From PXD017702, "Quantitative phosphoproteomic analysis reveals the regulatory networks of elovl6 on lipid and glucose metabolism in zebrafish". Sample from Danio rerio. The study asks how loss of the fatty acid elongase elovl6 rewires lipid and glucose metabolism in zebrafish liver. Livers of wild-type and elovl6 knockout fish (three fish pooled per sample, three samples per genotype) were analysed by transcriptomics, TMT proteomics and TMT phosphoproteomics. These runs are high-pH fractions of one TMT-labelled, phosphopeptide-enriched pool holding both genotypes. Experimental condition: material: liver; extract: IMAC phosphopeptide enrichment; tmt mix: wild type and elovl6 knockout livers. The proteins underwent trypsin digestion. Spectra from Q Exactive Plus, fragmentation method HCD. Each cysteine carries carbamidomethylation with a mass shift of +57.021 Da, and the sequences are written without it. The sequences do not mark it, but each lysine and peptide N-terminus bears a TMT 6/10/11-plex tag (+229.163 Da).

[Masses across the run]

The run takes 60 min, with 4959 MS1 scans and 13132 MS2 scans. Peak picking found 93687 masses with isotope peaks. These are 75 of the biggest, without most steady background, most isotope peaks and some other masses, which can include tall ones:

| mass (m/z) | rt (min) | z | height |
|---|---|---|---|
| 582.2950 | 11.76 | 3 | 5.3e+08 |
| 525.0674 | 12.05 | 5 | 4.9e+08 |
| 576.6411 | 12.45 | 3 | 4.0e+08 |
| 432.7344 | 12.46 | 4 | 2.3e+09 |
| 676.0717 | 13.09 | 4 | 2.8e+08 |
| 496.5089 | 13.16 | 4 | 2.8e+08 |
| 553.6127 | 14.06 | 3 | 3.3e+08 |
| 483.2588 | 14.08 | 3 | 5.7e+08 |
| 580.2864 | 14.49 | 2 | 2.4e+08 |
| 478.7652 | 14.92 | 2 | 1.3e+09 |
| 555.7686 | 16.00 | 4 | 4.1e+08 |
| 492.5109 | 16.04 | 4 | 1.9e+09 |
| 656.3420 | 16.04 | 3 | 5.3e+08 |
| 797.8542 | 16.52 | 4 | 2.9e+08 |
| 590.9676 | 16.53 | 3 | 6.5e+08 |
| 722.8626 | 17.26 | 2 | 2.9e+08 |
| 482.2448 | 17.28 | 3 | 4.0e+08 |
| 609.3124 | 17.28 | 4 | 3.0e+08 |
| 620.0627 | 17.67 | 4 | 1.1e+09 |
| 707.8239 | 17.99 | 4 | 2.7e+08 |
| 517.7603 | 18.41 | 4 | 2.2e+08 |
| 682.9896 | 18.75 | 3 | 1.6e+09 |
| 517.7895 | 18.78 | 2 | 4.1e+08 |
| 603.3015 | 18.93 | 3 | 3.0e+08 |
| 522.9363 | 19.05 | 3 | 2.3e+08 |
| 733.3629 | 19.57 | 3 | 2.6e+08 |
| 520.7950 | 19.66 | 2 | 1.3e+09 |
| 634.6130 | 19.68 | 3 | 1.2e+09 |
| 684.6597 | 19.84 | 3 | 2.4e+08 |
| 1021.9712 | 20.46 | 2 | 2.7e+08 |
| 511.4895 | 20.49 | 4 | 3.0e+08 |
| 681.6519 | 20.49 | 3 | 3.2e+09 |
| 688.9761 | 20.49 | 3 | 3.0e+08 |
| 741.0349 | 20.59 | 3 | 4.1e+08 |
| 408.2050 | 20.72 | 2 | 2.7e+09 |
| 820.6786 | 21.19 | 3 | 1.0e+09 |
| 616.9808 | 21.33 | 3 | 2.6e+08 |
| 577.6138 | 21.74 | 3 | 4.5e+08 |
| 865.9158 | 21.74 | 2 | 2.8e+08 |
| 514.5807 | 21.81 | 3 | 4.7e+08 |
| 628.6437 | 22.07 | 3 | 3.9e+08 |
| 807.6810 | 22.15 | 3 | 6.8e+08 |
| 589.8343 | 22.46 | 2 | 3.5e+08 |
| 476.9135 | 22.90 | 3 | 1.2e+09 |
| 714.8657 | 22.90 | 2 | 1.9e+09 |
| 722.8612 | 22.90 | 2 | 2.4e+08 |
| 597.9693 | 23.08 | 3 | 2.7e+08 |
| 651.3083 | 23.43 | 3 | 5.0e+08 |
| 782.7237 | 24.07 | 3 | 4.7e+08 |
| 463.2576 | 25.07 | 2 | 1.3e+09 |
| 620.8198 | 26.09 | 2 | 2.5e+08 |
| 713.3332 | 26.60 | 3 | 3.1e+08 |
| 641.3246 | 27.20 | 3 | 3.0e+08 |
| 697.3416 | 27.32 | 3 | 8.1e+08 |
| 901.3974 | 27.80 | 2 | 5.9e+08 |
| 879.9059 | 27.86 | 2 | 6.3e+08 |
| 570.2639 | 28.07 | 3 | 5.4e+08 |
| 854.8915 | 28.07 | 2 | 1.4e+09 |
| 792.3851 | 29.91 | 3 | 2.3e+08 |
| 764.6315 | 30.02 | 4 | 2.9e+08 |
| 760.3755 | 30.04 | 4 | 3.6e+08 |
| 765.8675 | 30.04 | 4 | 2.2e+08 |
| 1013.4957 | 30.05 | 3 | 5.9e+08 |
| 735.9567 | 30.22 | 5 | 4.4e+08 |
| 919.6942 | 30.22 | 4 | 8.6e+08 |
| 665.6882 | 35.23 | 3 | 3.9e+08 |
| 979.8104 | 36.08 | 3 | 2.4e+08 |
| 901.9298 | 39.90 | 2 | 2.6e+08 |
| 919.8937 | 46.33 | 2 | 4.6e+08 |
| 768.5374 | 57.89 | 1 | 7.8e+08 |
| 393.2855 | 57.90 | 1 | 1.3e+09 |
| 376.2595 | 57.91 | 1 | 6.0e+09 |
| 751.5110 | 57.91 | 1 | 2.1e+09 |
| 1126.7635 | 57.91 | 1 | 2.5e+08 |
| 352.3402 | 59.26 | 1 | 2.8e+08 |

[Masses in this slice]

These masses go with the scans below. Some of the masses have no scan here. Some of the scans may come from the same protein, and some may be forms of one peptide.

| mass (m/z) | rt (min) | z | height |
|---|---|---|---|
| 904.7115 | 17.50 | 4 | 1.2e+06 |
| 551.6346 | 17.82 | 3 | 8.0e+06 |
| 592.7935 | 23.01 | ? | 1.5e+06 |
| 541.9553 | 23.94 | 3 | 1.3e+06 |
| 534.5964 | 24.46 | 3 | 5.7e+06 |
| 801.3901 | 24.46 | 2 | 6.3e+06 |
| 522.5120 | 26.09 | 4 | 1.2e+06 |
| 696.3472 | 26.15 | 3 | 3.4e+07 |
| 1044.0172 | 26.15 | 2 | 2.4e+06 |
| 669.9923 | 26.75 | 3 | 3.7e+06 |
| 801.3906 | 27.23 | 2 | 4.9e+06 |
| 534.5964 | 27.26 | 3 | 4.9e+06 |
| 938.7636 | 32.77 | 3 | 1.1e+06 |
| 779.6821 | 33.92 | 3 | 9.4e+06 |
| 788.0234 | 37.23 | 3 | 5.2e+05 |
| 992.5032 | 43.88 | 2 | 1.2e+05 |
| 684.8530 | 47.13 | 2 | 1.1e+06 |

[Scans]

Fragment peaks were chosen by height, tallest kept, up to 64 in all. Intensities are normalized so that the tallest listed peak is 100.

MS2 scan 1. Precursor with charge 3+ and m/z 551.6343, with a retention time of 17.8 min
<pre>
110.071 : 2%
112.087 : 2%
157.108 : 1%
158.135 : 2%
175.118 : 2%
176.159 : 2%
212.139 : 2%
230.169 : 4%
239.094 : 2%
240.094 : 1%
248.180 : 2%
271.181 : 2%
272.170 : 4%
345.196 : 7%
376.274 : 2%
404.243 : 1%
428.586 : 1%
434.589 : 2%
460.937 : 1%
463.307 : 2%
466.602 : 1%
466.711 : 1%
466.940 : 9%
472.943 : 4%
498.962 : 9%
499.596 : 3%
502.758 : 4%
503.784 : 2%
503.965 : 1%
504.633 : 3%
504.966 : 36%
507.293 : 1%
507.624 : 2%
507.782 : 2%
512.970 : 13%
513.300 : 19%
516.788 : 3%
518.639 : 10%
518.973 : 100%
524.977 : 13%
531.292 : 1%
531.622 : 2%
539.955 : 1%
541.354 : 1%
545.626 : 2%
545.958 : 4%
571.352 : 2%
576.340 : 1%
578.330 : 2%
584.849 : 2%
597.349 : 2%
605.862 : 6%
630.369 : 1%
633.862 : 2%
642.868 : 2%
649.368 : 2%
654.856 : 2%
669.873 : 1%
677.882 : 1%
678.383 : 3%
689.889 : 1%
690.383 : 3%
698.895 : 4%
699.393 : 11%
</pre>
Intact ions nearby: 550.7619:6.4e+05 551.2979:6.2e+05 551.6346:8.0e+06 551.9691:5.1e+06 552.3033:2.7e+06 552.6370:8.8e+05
Putative peptide: DS[Phospho]KNELRPR - 0.99
Source protein: Na(+)/H(+) exchange regulatory cofactor NHE-RF (nherf1a, Q7ZVX1)
Labelled peaks: {"518.973": "parent-H3PO4+++", "345.196": "b1", "605.862": "y8-H3PO4++", "545.958": "parent-NH3+++", "230.169": "intact tag", "272.170": "y2", "545.626": "parent-H2O+++", "175.118": "y1", "271.181": "y4++", "112.087": "immonium R-NH3", "571.352": "y7++", "507.782": "b5-H3PO4++", "654.856": "y8++", "541.354": "y4", "157.108": "y1-H2O"}

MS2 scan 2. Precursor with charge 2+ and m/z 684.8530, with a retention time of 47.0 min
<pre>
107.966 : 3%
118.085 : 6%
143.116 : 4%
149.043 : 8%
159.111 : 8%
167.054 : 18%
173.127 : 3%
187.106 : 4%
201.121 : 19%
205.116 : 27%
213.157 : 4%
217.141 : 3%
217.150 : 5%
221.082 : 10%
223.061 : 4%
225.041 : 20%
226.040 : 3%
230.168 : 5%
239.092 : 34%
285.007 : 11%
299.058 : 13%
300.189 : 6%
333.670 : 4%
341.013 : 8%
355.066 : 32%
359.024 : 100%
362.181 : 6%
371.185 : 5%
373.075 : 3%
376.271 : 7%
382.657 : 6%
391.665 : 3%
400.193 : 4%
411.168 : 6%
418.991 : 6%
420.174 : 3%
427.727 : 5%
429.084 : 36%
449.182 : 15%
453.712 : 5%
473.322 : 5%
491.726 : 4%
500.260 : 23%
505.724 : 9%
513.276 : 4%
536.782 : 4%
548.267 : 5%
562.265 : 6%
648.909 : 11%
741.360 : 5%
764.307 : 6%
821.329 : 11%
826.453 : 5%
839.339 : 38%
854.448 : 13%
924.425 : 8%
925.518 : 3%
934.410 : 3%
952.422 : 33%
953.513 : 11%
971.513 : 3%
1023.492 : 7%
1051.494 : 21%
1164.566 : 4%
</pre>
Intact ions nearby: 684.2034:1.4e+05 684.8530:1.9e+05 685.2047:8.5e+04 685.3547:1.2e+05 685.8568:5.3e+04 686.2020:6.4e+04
Putative peptide: SNS[Phospho]PSGLVLSV - 0.98
Source protein: Nuclear distribution protein nudE-like 1-A (ndel1a, Q7SXI6)
Labelled peaks: {"839.339": "b6", "952.422": "b7", "205.116": "y2", "500.260": "b3-H3PO4", "1051.494": "b8", "854.448": "b7-H3PO4", "953.513": "b8-H3PO4", "821.329": "b6-H2O", "924.425": "a7", "1023.492": "a8", "300.189": "y3-H2O", "764.307": "b5-H2O", "118.085": "y1", "741.360": "b6-H3PO4", "230.168": "intact tag", "187.106": "y2-H2O", "1164.566": "b9", "934.410": "b7-H2O"}

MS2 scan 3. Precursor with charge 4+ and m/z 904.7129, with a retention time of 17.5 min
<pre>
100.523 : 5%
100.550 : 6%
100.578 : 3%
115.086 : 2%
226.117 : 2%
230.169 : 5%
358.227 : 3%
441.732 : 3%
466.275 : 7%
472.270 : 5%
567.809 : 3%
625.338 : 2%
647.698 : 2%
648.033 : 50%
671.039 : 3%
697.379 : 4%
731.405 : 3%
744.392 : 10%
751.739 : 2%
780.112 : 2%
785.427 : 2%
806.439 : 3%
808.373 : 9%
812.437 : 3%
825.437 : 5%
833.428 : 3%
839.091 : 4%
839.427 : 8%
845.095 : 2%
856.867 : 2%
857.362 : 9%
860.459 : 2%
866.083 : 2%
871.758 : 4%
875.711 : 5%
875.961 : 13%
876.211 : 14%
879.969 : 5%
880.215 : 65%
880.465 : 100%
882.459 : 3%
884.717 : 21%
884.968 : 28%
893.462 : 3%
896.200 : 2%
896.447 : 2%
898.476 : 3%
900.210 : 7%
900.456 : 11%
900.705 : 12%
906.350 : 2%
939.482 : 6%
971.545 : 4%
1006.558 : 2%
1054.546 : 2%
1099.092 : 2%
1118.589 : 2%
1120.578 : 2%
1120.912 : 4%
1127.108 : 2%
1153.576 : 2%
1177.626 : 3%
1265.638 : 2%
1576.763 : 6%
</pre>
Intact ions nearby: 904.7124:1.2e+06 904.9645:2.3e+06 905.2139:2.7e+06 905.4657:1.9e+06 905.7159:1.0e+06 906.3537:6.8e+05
Putative peptide: QGGPQQGGPQTGGQS[Phospho]PKPAGQPQQRPQQPR - 0.90
Source protein: Synapsin-1 (syn1, B0UXI4)
Labelled peaks: {"880.465": "parent-H3PO4++++ 13C", "880.215": "parent-H3PO4++++", "648.033": "y15+++", "900.705": "parent-NH3++++ 13C", "900.456": "parent-NH3++++", "744.392": "y13++", "900.210": "parent-H2O++++", "939.482": "b8", "1576.763": "b15-H3PO4", "825.437": "b6", "230.169": "intact tag", "472.270": "b3", "971.545": "y15++", "697.379": "b5", "358.227": "b1", "882.459": "b7", "1177.626": "y20-H3PO4++", "567.809": "y9++", "1127.108": "y19-H3PO4++", "226.117": "internal PAG", "1265.638": "b11", "625.338": "y5"}

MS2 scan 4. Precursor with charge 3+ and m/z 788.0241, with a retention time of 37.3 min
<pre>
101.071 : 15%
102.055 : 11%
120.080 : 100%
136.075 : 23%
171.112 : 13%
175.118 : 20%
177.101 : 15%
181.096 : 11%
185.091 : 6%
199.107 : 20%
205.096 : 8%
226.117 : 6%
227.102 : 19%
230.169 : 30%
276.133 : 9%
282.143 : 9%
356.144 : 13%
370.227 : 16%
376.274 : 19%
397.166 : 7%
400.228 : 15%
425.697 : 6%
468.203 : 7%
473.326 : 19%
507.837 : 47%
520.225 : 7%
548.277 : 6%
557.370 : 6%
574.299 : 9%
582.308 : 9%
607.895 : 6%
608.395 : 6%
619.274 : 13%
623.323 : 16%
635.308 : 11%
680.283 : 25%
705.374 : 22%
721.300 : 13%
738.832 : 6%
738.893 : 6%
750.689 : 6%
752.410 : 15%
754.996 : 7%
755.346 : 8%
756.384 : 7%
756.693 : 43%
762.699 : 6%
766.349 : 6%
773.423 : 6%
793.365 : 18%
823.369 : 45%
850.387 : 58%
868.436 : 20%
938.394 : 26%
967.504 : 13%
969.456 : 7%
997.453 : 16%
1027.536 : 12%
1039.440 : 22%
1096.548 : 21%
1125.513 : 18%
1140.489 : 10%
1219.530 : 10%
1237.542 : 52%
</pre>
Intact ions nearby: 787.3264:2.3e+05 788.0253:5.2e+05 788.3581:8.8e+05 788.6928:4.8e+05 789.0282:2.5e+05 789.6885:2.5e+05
Putative peptide: S[Phospho]APDLGFQPTTN[Deamidated]GMSSTGQR - 0.90
Source protein: Plakophilin 1b (pkp1b, E7FBR0)
Labelled peaks: {"120.080": "immonium F", "850.387": "b6", "1237.542": "y12", "823.369": "y8", "230.169": "intact tag", "938.394": "y9", "680.283": "b4", "1039.440": "y10", "175.118": "y1", "199.107": "internal PT", "1125.513": "b8", "793.365": "b5", "997.453": "b7", "370.227": "b2-H3PO4", "752.410": "b6-H3PO4", "101.071": "immonium Q", "177.101": "internal GF-CO", "619.274": "y12++", "171.112": "internal LG", "1027.536": "b8-H3PO4", "635.308": "y6", "181.096": "internal PT-H2O", "1219.530": "y12-H2O", "1140.489": "y11", "276.133": "internal FQ", "582.308": "b4-H3PO4", "205.096": "internal GF", "969.456": "a7", "468.203": "b2", "397.166": "b1", "520.225": "y10++", "226.117": "internal QP", "548.277": "y5", "766.349": "y7"}

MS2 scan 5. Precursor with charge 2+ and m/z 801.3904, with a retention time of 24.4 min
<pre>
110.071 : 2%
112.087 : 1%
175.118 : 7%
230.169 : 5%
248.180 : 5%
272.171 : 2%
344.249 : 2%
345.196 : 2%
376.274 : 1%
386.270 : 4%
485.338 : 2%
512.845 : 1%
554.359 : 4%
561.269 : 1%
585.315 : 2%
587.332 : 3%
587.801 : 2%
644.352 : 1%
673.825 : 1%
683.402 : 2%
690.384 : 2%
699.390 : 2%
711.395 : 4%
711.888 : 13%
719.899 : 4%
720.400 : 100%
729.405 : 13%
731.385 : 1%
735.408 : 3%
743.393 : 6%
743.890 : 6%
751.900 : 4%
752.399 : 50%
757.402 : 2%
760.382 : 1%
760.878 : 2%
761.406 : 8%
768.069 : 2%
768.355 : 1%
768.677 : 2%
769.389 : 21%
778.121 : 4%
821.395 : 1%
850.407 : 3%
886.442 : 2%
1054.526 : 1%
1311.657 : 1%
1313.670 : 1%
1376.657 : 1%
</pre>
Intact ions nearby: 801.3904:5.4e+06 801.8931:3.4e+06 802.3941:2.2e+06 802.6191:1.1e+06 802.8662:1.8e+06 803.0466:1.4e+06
Putative peptide: RVS[Phospho]ESM[Oxidation]PAMLR - 0.80; alternatively RVS[Phospho]ESMPAM[Oxidation]LR - 0.20
The fragments leave the site open.
Source protein: pantothenate kinase (pank2, B8A4W8)
Labelled peaks under the best match: {"752.399": "parent-H3PO4++", "769.389": "parent-CH4SO++", "175.118": "y1", "230.169": "intact tag", "386.270": "b1", "554.359": "b3-H3PO4", "587.332": "y5", "850.407": "b5-H2O", "683.402": "b4-H3PO4", "757.402": "y7-CH4SO", "886.442": "y8-CH4SO", "485.338": "b2", "821.395": "y7", "112.087": "immonium R-NH3"}

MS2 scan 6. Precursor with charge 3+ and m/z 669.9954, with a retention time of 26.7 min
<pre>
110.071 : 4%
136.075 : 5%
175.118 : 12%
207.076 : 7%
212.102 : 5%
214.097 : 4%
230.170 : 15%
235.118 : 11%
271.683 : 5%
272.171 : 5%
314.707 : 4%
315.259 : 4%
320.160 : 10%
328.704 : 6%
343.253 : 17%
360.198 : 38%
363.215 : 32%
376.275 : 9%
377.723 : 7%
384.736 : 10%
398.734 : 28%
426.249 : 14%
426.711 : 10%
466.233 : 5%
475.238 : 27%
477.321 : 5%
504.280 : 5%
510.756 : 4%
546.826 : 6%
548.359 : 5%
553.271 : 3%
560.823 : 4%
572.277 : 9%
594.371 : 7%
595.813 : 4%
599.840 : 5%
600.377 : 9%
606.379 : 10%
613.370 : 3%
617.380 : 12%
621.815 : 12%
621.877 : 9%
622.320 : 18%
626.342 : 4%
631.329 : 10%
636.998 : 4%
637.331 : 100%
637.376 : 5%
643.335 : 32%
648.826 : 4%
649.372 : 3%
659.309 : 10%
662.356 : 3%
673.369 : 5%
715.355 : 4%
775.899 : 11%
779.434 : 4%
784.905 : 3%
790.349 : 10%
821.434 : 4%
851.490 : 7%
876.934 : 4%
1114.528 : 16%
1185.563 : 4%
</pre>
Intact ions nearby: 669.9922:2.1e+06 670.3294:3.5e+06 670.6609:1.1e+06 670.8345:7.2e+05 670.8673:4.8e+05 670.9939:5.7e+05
Putative peptide: VGRNS[Phospho]APNIMSPDGGAR - 0.99
Source protein: Dedicator of cytokinesis protein 4 (dock4b, E9QJL8)
Labelled peaks: {"637.331": "parent-H3PO4+++", "360.198": "y4", "363.215": "b5-H3PO4++", "398.734": "b6-H3PO4++", "1114.528": "y11", "230.170": "intact tag", "175.118": "y1", "775.899": "b13-H3PO4++", "790.349": "y8", "659.309": "y7", "572.277": "y6", "328.704": "b4++", "504.280": "b8-H3PO4++", "212.102": "internal PN", "271.683": "b3++", "560.823": "b9-H3PO4++", "1185.563": "y12", "626.342": "b10-H3PO4++", "553.271": "b8++"}

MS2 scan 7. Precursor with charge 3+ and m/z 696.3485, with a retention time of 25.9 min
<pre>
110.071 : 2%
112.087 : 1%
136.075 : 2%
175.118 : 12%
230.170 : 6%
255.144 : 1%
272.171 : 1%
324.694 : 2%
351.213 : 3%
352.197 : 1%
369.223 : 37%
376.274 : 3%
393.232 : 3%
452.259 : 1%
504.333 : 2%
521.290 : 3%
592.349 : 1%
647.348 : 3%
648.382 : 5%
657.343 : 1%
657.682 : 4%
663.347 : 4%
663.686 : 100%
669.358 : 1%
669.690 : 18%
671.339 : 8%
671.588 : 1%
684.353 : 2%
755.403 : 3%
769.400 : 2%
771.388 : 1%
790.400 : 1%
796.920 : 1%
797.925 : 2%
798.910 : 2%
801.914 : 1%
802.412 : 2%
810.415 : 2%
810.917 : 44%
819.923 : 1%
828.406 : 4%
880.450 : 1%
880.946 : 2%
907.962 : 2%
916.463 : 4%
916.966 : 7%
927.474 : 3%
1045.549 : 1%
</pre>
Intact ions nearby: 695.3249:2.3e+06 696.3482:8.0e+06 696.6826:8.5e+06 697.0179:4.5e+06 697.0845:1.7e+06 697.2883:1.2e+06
Putative peptide: YQYSGVNSGRPVT[Phospho]PPR - 0.99
Source protein: Serine/threonine-protein phosphatase (ppp1cb, Q1JPZ8)
Labelled peaks: {"663.686": "parent-H3PO4+++", "810.917": "b13-H3PO4++", "369.223": "y3", "175.118": "y1", "671.339": "b10++", "230.170": "intact tag", "648.382": "y6-H3PO4", "828.406": "b5", "927.474": "b6", "521.290": "b2", "393.232": "b1", "351.213": "y3-H2O", "769.400": "b12++", "798.910": "y15-H3PO4++", "684.353": "b3", "136.075": "immonium Y", "324.694": "y6-H3PO4++", "907.962": "b15-H3PO4++", "352.197": "y3-NH3", "112.087": "immonium R-NH3", "771.388": "b4", "272.171": "y2", "452.259": "y4-H3PO4", "255.144": "y2-NH3"}

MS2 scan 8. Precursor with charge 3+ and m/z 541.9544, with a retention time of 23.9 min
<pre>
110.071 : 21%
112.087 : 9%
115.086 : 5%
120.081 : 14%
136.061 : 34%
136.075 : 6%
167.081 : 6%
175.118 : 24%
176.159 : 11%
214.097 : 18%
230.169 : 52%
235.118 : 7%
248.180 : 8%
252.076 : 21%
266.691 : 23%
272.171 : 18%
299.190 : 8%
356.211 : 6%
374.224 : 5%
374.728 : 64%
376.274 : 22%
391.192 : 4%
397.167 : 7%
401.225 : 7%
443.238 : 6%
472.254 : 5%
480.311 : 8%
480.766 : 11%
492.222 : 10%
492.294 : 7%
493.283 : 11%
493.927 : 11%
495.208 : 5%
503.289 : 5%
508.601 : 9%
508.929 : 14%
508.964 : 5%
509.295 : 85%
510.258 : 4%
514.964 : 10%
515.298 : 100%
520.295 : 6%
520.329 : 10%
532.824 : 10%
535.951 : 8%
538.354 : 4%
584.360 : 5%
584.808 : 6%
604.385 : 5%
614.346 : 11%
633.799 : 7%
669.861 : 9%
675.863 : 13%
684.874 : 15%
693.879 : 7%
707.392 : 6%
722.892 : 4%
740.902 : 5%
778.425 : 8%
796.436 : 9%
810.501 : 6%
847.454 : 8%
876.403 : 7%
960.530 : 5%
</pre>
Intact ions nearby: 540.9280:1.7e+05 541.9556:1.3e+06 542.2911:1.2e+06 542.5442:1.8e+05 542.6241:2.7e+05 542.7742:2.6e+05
Putative peptide: S[Phospho]GPIPDTDRK - 0.99
Source protein: Coiled-coil domain-containing protein 9 isoform X1 (ccdc9, A0AC58HAW8)
Labelled peaks: {"509.295": "parent-H3PO4+++", "374.728": "y4++", "230.169": "intact tag", "266.691": "y2++", "376.274": "y1", "480.766": "y6++", "614.346": "y9++", "112.087": "immonium R-NH3", "778.425": "b6-H3PO4", "535.951": "parent-H2O+++", "876.403": "b6", "397.167": "b1", "356.211": "b2-H3PO4", "472.254": "y6-NH3++", "960.530": "y6"}

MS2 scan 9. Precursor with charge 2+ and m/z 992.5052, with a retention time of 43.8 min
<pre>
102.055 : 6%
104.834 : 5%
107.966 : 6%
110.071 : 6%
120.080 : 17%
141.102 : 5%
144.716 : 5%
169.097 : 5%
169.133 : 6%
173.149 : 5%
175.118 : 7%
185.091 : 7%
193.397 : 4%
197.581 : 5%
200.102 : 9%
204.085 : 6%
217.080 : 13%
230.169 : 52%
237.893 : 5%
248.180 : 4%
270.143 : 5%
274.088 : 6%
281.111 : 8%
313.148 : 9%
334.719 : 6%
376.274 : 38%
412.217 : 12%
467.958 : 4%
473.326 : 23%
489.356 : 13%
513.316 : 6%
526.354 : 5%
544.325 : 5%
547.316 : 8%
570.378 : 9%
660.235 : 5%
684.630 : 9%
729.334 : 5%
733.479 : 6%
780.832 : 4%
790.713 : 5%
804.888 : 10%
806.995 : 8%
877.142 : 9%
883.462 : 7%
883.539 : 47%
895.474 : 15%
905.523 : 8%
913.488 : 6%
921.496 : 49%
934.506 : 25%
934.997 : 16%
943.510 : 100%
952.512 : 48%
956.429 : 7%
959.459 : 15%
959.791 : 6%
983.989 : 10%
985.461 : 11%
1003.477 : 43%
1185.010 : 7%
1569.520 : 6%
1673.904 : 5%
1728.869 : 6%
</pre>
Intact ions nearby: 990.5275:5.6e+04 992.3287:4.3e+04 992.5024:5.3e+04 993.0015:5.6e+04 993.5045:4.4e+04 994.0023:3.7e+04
Putative peptide: unassigned

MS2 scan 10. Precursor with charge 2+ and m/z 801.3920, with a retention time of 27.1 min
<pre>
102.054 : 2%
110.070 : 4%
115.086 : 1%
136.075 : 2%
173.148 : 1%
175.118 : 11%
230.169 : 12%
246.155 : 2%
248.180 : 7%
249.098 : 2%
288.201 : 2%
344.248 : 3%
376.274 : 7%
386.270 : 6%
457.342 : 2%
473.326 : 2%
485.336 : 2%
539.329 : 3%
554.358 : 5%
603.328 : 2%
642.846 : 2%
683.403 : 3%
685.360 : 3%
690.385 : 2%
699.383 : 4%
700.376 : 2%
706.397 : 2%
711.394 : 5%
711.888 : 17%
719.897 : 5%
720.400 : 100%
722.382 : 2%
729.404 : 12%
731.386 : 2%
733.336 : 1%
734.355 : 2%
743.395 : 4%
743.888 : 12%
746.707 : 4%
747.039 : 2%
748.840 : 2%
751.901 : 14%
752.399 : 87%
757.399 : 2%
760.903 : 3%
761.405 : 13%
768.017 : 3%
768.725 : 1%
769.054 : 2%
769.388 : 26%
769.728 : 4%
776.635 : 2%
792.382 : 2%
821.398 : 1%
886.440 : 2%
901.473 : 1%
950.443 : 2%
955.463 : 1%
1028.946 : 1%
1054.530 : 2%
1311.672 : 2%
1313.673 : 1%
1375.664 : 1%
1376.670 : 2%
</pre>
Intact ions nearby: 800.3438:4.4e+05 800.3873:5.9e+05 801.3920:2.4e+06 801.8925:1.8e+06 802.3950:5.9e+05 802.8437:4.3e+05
Putative peptide: RVS[Phospho]ESMPAM[Oxidation]LR - 0.99
Source protein: pantothenate kinase (pank2, B8A4W8)
Labelled peaks: {"752.399": "parent-H3PO4++", "769.388": "parent-CH4SO++", "230.169": "intact tag", "175.118": "y1", "386.270": "b1", "554.358": "b3-H3PO4", "683.403": "b4-H3PO4", "539.329": "y5-CH4SO", "757.399": "y7-CH4SO", "886.440": "y8-CH4SO", "792.382": "parent-H2O++", "603.328": "y5", "457.342": "a2", "288.201": "y2", "734.355": "y6", "485.336": "b2", "950.443": "y8", "102.054": "immonium E", "901.473": "b6-H3PO4", "821.398": "y7"}

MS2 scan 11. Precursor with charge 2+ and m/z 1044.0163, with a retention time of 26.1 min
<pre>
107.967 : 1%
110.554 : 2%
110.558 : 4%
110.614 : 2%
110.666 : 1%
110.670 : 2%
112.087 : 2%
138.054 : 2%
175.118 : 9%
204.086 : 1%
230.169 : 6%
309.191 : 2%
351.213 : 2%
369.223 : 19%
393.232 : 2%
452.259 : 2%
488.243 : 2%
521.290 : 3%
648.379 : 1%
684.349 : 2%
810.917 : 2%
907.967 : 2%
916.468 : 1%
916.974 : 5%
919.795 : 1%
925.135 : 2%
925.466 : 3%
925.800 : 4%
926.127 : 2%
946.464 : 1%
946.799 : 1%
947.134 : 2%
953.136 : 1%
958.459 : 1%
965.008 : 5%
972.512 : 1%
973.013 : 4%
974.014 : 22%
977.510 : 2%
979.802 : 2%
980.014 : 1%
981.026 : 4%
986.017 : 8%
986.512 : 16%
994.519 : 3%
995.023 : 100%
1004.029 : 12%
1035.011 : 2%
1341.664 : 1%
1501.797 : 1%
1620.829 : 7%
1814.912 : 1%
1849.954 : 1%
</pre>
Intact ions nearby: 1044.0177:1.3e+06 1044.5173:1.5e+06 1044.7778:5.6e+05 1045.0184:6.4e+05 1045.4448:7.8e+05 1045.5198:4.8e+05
The same neutral mass as scan 7, in a different charge state and at about the same time. Recurring here: that scan's b1, b2, b3, y1 and y3.
Putative peptide: YQYSGVNSGRPVT[Phospho]PPR - 0.90
Source protein: Serine/threonine-protein phosphatase (ppp1cb, Q1JPZ8)
Labelled peaks: {"995.023": "parent-H3PO4++", "369.223": "y3", "175.118": "y1", "1620.829": "b13-H3PO4", "230.169": "intact tag", "521.290": "b2", "810.917": "b13-H3PO4++", "907.967": "b15-H3PO4++", "393.232": "b1", "1035.011": "parent-H2O++", "112.087": "immonium R-NH3", "684.349": "b3", "452.259": "y4-H3PO4", "351.213": "y3-H2O", "648.379": "y6-H3PO4", "1341.664": "b10", "1814.912": "b15-H3PO4"}

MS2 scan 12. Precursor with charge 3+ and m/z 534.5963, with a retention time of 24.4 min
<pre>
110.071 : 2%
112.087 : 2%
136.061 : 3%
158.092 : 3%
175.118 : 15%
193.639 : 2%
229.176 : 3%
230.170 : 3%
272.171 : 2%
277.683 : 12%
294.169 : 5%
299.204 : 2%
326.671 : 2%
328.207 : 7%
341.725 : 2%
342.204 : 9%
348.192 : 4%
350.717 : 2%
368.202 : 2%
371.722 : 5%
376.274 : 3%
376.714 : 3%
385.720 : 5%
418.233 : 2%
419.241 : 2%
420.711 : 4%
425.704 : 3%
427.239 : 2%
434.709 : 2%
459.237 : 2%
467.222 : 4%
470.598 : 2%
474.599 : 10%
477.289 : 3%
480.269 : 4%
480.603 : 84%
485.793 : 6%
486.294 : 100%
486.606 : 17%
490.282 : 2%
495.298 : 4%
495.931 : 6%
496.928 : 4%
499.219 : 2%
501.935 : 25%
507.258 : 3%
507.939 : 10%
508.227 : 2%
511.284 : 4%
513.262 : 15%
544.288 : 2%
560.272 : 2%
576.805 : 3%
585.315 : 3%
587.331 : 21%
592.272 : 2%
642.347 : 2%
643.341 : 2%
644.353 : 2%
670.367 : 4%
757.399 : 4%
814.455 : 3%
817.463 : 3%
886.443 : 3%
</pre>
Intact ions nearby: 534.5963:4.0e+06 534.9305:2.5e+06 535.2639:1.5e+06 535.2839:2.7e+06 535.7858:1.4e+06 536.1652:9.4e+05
Putative peptide: RVS[Phospho]ESM[Oxidation]PAMLR - 0.99
Source protein: pantothenate kinase (pank2, B8A4W8)
Labelled peaks: {"501.935": "parent-H3PO4+++", "587.331": "y5", "513.262": "parent-CH4SO+++", "175.118": "y1", "277.683": "b3-H3PO4++", "342.204": "b4-H3PO4++", "294.169": "y5++", "385.720": "b5-H3PO4++", "757.399": "y7-CH4SO", "670.367": "y6-CH4SO", "425.704": "b5-H2O++", "886.443": "y8-CH4SO", "230.170": "intact tag", "158.092": "y1-NH3", "326.671": "b3++", "112.087": "immonium R-NH3", "499.219": "b6-H2O++", "592.272": "b8++", "490.282": "y4", "193.639": "b1++", "419.241": "y3", "459.237": "b6-H3PO4++", "508.227": "b6++", "434.709": "b5++"}

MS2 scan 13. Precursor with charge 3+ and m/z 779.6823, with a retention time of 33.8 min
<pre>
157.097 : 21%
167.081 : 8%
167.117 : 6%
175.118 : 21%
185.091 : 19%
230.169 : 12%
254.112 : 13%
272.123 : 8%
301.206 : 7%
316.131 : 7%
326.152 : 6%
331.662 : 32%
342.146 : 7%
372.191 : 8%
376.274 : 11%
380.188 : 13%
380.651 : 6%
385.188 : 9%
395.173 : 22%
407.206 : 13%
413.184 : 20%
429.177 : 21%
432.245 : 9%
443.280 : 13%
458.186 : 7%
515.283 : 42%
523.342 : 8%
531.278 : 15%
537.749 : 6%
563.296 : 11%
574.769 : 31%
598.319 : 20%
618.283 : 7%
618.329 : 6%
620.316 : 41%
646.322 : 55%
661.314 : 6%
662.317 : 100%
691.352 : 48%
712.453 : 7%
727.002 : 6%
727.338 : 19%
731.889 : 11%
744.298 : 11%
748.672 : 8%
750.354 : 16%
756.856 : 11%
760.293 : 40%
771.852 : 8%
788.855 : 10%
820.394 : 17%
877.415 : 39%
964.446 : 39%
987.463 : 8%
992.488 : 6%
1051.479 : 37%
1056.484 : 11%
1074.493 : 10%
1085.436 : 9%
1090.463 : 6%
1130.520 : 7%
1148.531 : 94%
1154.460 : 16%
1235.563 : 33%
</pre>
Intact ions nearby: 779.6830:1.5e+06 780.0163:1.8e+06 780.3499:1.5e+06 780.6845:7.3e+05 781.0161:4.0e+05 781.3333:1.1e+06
Putative peptide: no confident match

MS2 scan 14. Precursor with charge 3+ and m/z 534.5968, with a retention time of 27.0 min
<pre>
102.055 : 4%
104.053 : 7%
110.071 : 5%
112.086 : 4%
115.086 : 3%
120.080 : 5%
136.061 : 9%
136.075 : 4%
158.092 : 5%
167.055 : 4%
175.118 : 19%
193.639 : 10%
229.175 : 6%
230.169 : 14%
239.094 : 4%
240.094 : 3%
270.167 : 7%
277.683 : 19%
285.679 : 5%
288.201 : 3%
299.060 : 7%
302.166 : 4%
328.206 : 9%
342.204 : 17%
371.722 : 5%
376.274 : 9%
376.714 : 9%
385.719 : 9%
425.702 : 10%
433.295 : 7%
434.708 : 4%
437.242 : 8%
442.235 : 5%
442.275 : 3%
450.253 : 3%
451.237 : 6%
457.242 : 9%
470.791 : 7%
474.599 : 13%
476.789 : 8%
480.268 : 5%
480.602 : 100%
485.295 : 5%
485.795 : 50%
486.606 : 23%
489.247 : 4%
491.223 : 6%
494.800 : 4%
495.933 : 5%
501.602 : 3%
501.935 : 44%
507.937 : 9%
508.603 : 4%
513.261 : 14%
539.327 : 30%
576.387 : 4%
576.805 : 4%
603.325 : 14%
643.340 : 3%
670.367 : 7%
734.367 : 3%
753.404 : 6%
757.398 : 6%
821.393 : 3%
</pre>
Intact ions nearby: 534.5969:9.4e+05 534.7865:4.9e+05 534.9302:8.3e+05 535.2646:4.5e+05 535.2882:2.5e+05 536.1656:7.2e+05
The same neutral mass as scan 10, at another charge and at about the same time. Recurring here: scan 10's y1, y2, y5, y6 and y7.
Putative peptide: RVS[Phospho]ESMPAM[Oxidation]LR - 0.99
Source protein: pantothenate kinase (pank2, B8A4W8)
Labelled peaks: {"501.935": "parent-H3PO4+++", "539.327": "y5-CH4SO", "277.683": "b3-H3PO4++", "175.118": "y1", "342.204": "b4-H3PO4++", "603.325": "y5", "230.169": "intact tag", "513.261": "parent-CH4SO+++", "425.702": "b5-H2O++", "193.639": "b1++", "385.719": "b5-H3PO4++", "104.053": "immonium M", "270.167": "y5-CH4SO++", "670.367": "y6-CH4SO", "491.223": "b6-H2O++", "451.237": "b6-H3PO4++", "757.398": "y7-CH4SO", "158.092": "y1-NH3", "302.166": "y5++", "489.247": "y4-NH3", "434.708": "b5++", "102.055": "immonium E", "112.086": "immonium R-NH3", "288.201": "y2", "442.275": "y4-CH4SO", "821.393": "y7", "734.367": "y6"}

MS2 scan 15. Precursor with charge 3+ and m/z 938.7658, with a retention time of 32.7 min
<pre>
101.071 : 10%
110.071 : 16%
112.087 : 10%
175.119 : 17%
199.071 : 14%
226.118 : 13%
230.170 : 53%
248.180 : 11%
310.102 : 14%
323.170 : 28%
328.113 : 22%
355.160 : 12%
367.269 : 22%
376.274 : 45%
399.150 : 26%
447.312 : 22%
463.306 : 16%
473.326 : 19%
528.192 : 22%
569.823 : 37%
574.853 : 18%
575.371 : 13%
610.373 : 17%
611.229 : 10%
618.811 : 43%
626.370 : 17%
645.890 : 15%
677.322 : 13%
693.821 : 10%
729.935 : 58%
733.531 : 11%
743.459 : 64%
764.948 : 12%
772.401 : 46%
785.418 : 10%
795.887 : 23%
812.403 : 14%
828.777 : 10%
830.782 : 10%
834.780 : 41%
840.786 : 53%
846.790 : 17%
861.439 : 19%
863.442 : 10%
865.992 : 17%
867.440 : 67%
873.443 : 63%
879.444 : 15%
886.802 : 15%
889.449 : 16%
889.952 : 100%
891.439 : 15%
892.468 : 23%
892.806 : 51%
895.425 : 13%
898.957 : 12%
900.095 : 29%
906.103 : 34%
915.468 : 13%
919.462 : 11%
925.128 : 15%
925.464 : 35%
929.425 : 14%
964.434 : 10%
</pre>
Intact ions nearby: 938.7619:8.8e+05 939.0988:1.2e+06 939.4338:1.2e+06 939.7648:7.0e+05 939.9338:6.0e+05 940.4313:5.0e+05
Putative peptide: SSLGES[Phospho]PLRPSST[Phospho]ESS[Phospho]PAQAK - 0.25; alternatively SSLGES[Phospho]PLRPSS[Phospho]TESS[Phospho]PAQAK - 0.20; alternatively SSLGES[Phospho]PLRPS[Phospho]STESS[Phospho]PAQAK - 0.05; alternatively SSLGES[Phospho]PLRPSSTES[Phospho]S[Phospho]PAQAK - 0.05; alternatively something unlisted - 0.45
The fragments leave the site open.
Source protein: Coiled-coil domain-containing protein 9 isoform X1 (ccdc9, A0AC58HAW8), if the peptide is right
Labelled peaks under the best match: {"743.459": "y5", "230.170": "intact tag", "772.401": "b6-H3PO4", "376.274": "y1", "618.811": "b9++", "569.823": "b9-H3PO4++", "906.103": "parent-H3PO4+++", "795.887": "b13-H3PO4++", "447.312": "y2", "575.371": "y3", "101.071": "immonium Q", "964.434": "y15-NH3++", "112.087": "immonium R-NH3"}

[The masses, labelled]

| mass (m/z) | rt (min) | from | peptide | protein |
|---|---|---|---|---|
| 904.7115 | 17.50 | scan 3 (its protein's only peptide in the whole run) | QGGPQQGGPQTGGQS[Phospho]PKPAGQPQQRPQQPR | syn1 (rests on one peptide) |
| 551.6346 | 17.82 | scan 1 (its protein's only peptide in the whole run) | DS[Phospho]KNELRPR | nherf1a (rests on one peptide) |
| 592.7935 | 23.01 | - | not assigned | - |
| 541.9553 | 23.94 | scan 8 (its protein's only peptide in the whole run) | S[Phospho]GPIPDTDRK | ccdc9 (rests on one peptide) |
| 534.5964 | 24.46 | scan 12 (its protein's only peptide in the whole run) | RVS[Phospho]ESM[Oxidation]PAMLR | pank2 (rests on one peptide) |
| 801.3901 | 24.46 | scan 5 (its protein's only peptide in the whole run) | RVS[Phospho]ESM[Oxidation]PAMLR (site uncertain) | pank2 (rests on one peptide) |
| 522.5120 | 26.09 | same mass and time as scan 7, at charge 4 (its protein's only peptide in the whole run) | YQYSGVNSGRPVT[Phospho]PPR | ppp1cb (rests on one peptide) |
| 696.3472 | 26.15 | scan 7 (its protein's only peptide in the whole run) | YQYSGVNSGRPVT[Phospho]PPR | ppp1cb (rests on one peptide) |
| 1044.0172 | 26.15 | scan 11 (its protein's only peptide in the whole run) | YQYSGVNSGRPVT[Phospho]PPR | ppp1cb (rests on one peptide) |
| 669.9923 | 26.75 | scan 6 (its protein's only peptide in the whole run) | VGRNS[Phospho]APNIMSPDGGAR | dock4b (rests on one peptide) |
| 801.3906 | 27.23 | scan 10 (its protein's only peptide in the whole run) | RVS[Phospho]ESMPAM[Oxidation]LR | pank2 (rests on one peptide) |
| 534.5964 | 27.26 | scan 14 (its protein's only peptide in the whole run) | RVS[Phospho]ESMPAM[Oxidation]LR | pank2 (rests on one peptide) |
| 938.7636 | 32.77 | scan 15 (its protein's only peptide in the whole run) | SSLGES[Phospho]PLRPSST[Phospho]ESS[Phospho]PAQAK (only a guess) | ccdc9, if the peptide is right (rests on one peptide) |
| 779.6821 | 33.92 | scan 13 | not assigned | - |
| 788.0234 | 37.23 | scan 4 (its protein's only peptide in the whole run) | S[Phospho]APDLGFQPTTN[Deamidated]GMSSTGQR | pkp1b (rests on one peptide) |
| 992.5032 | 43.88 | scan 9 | not assigned | - |
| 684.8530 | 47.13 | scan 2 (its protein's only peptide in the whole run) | SNS[Phospho]PSGLVLSV | ndel1a (rests on one peptide) |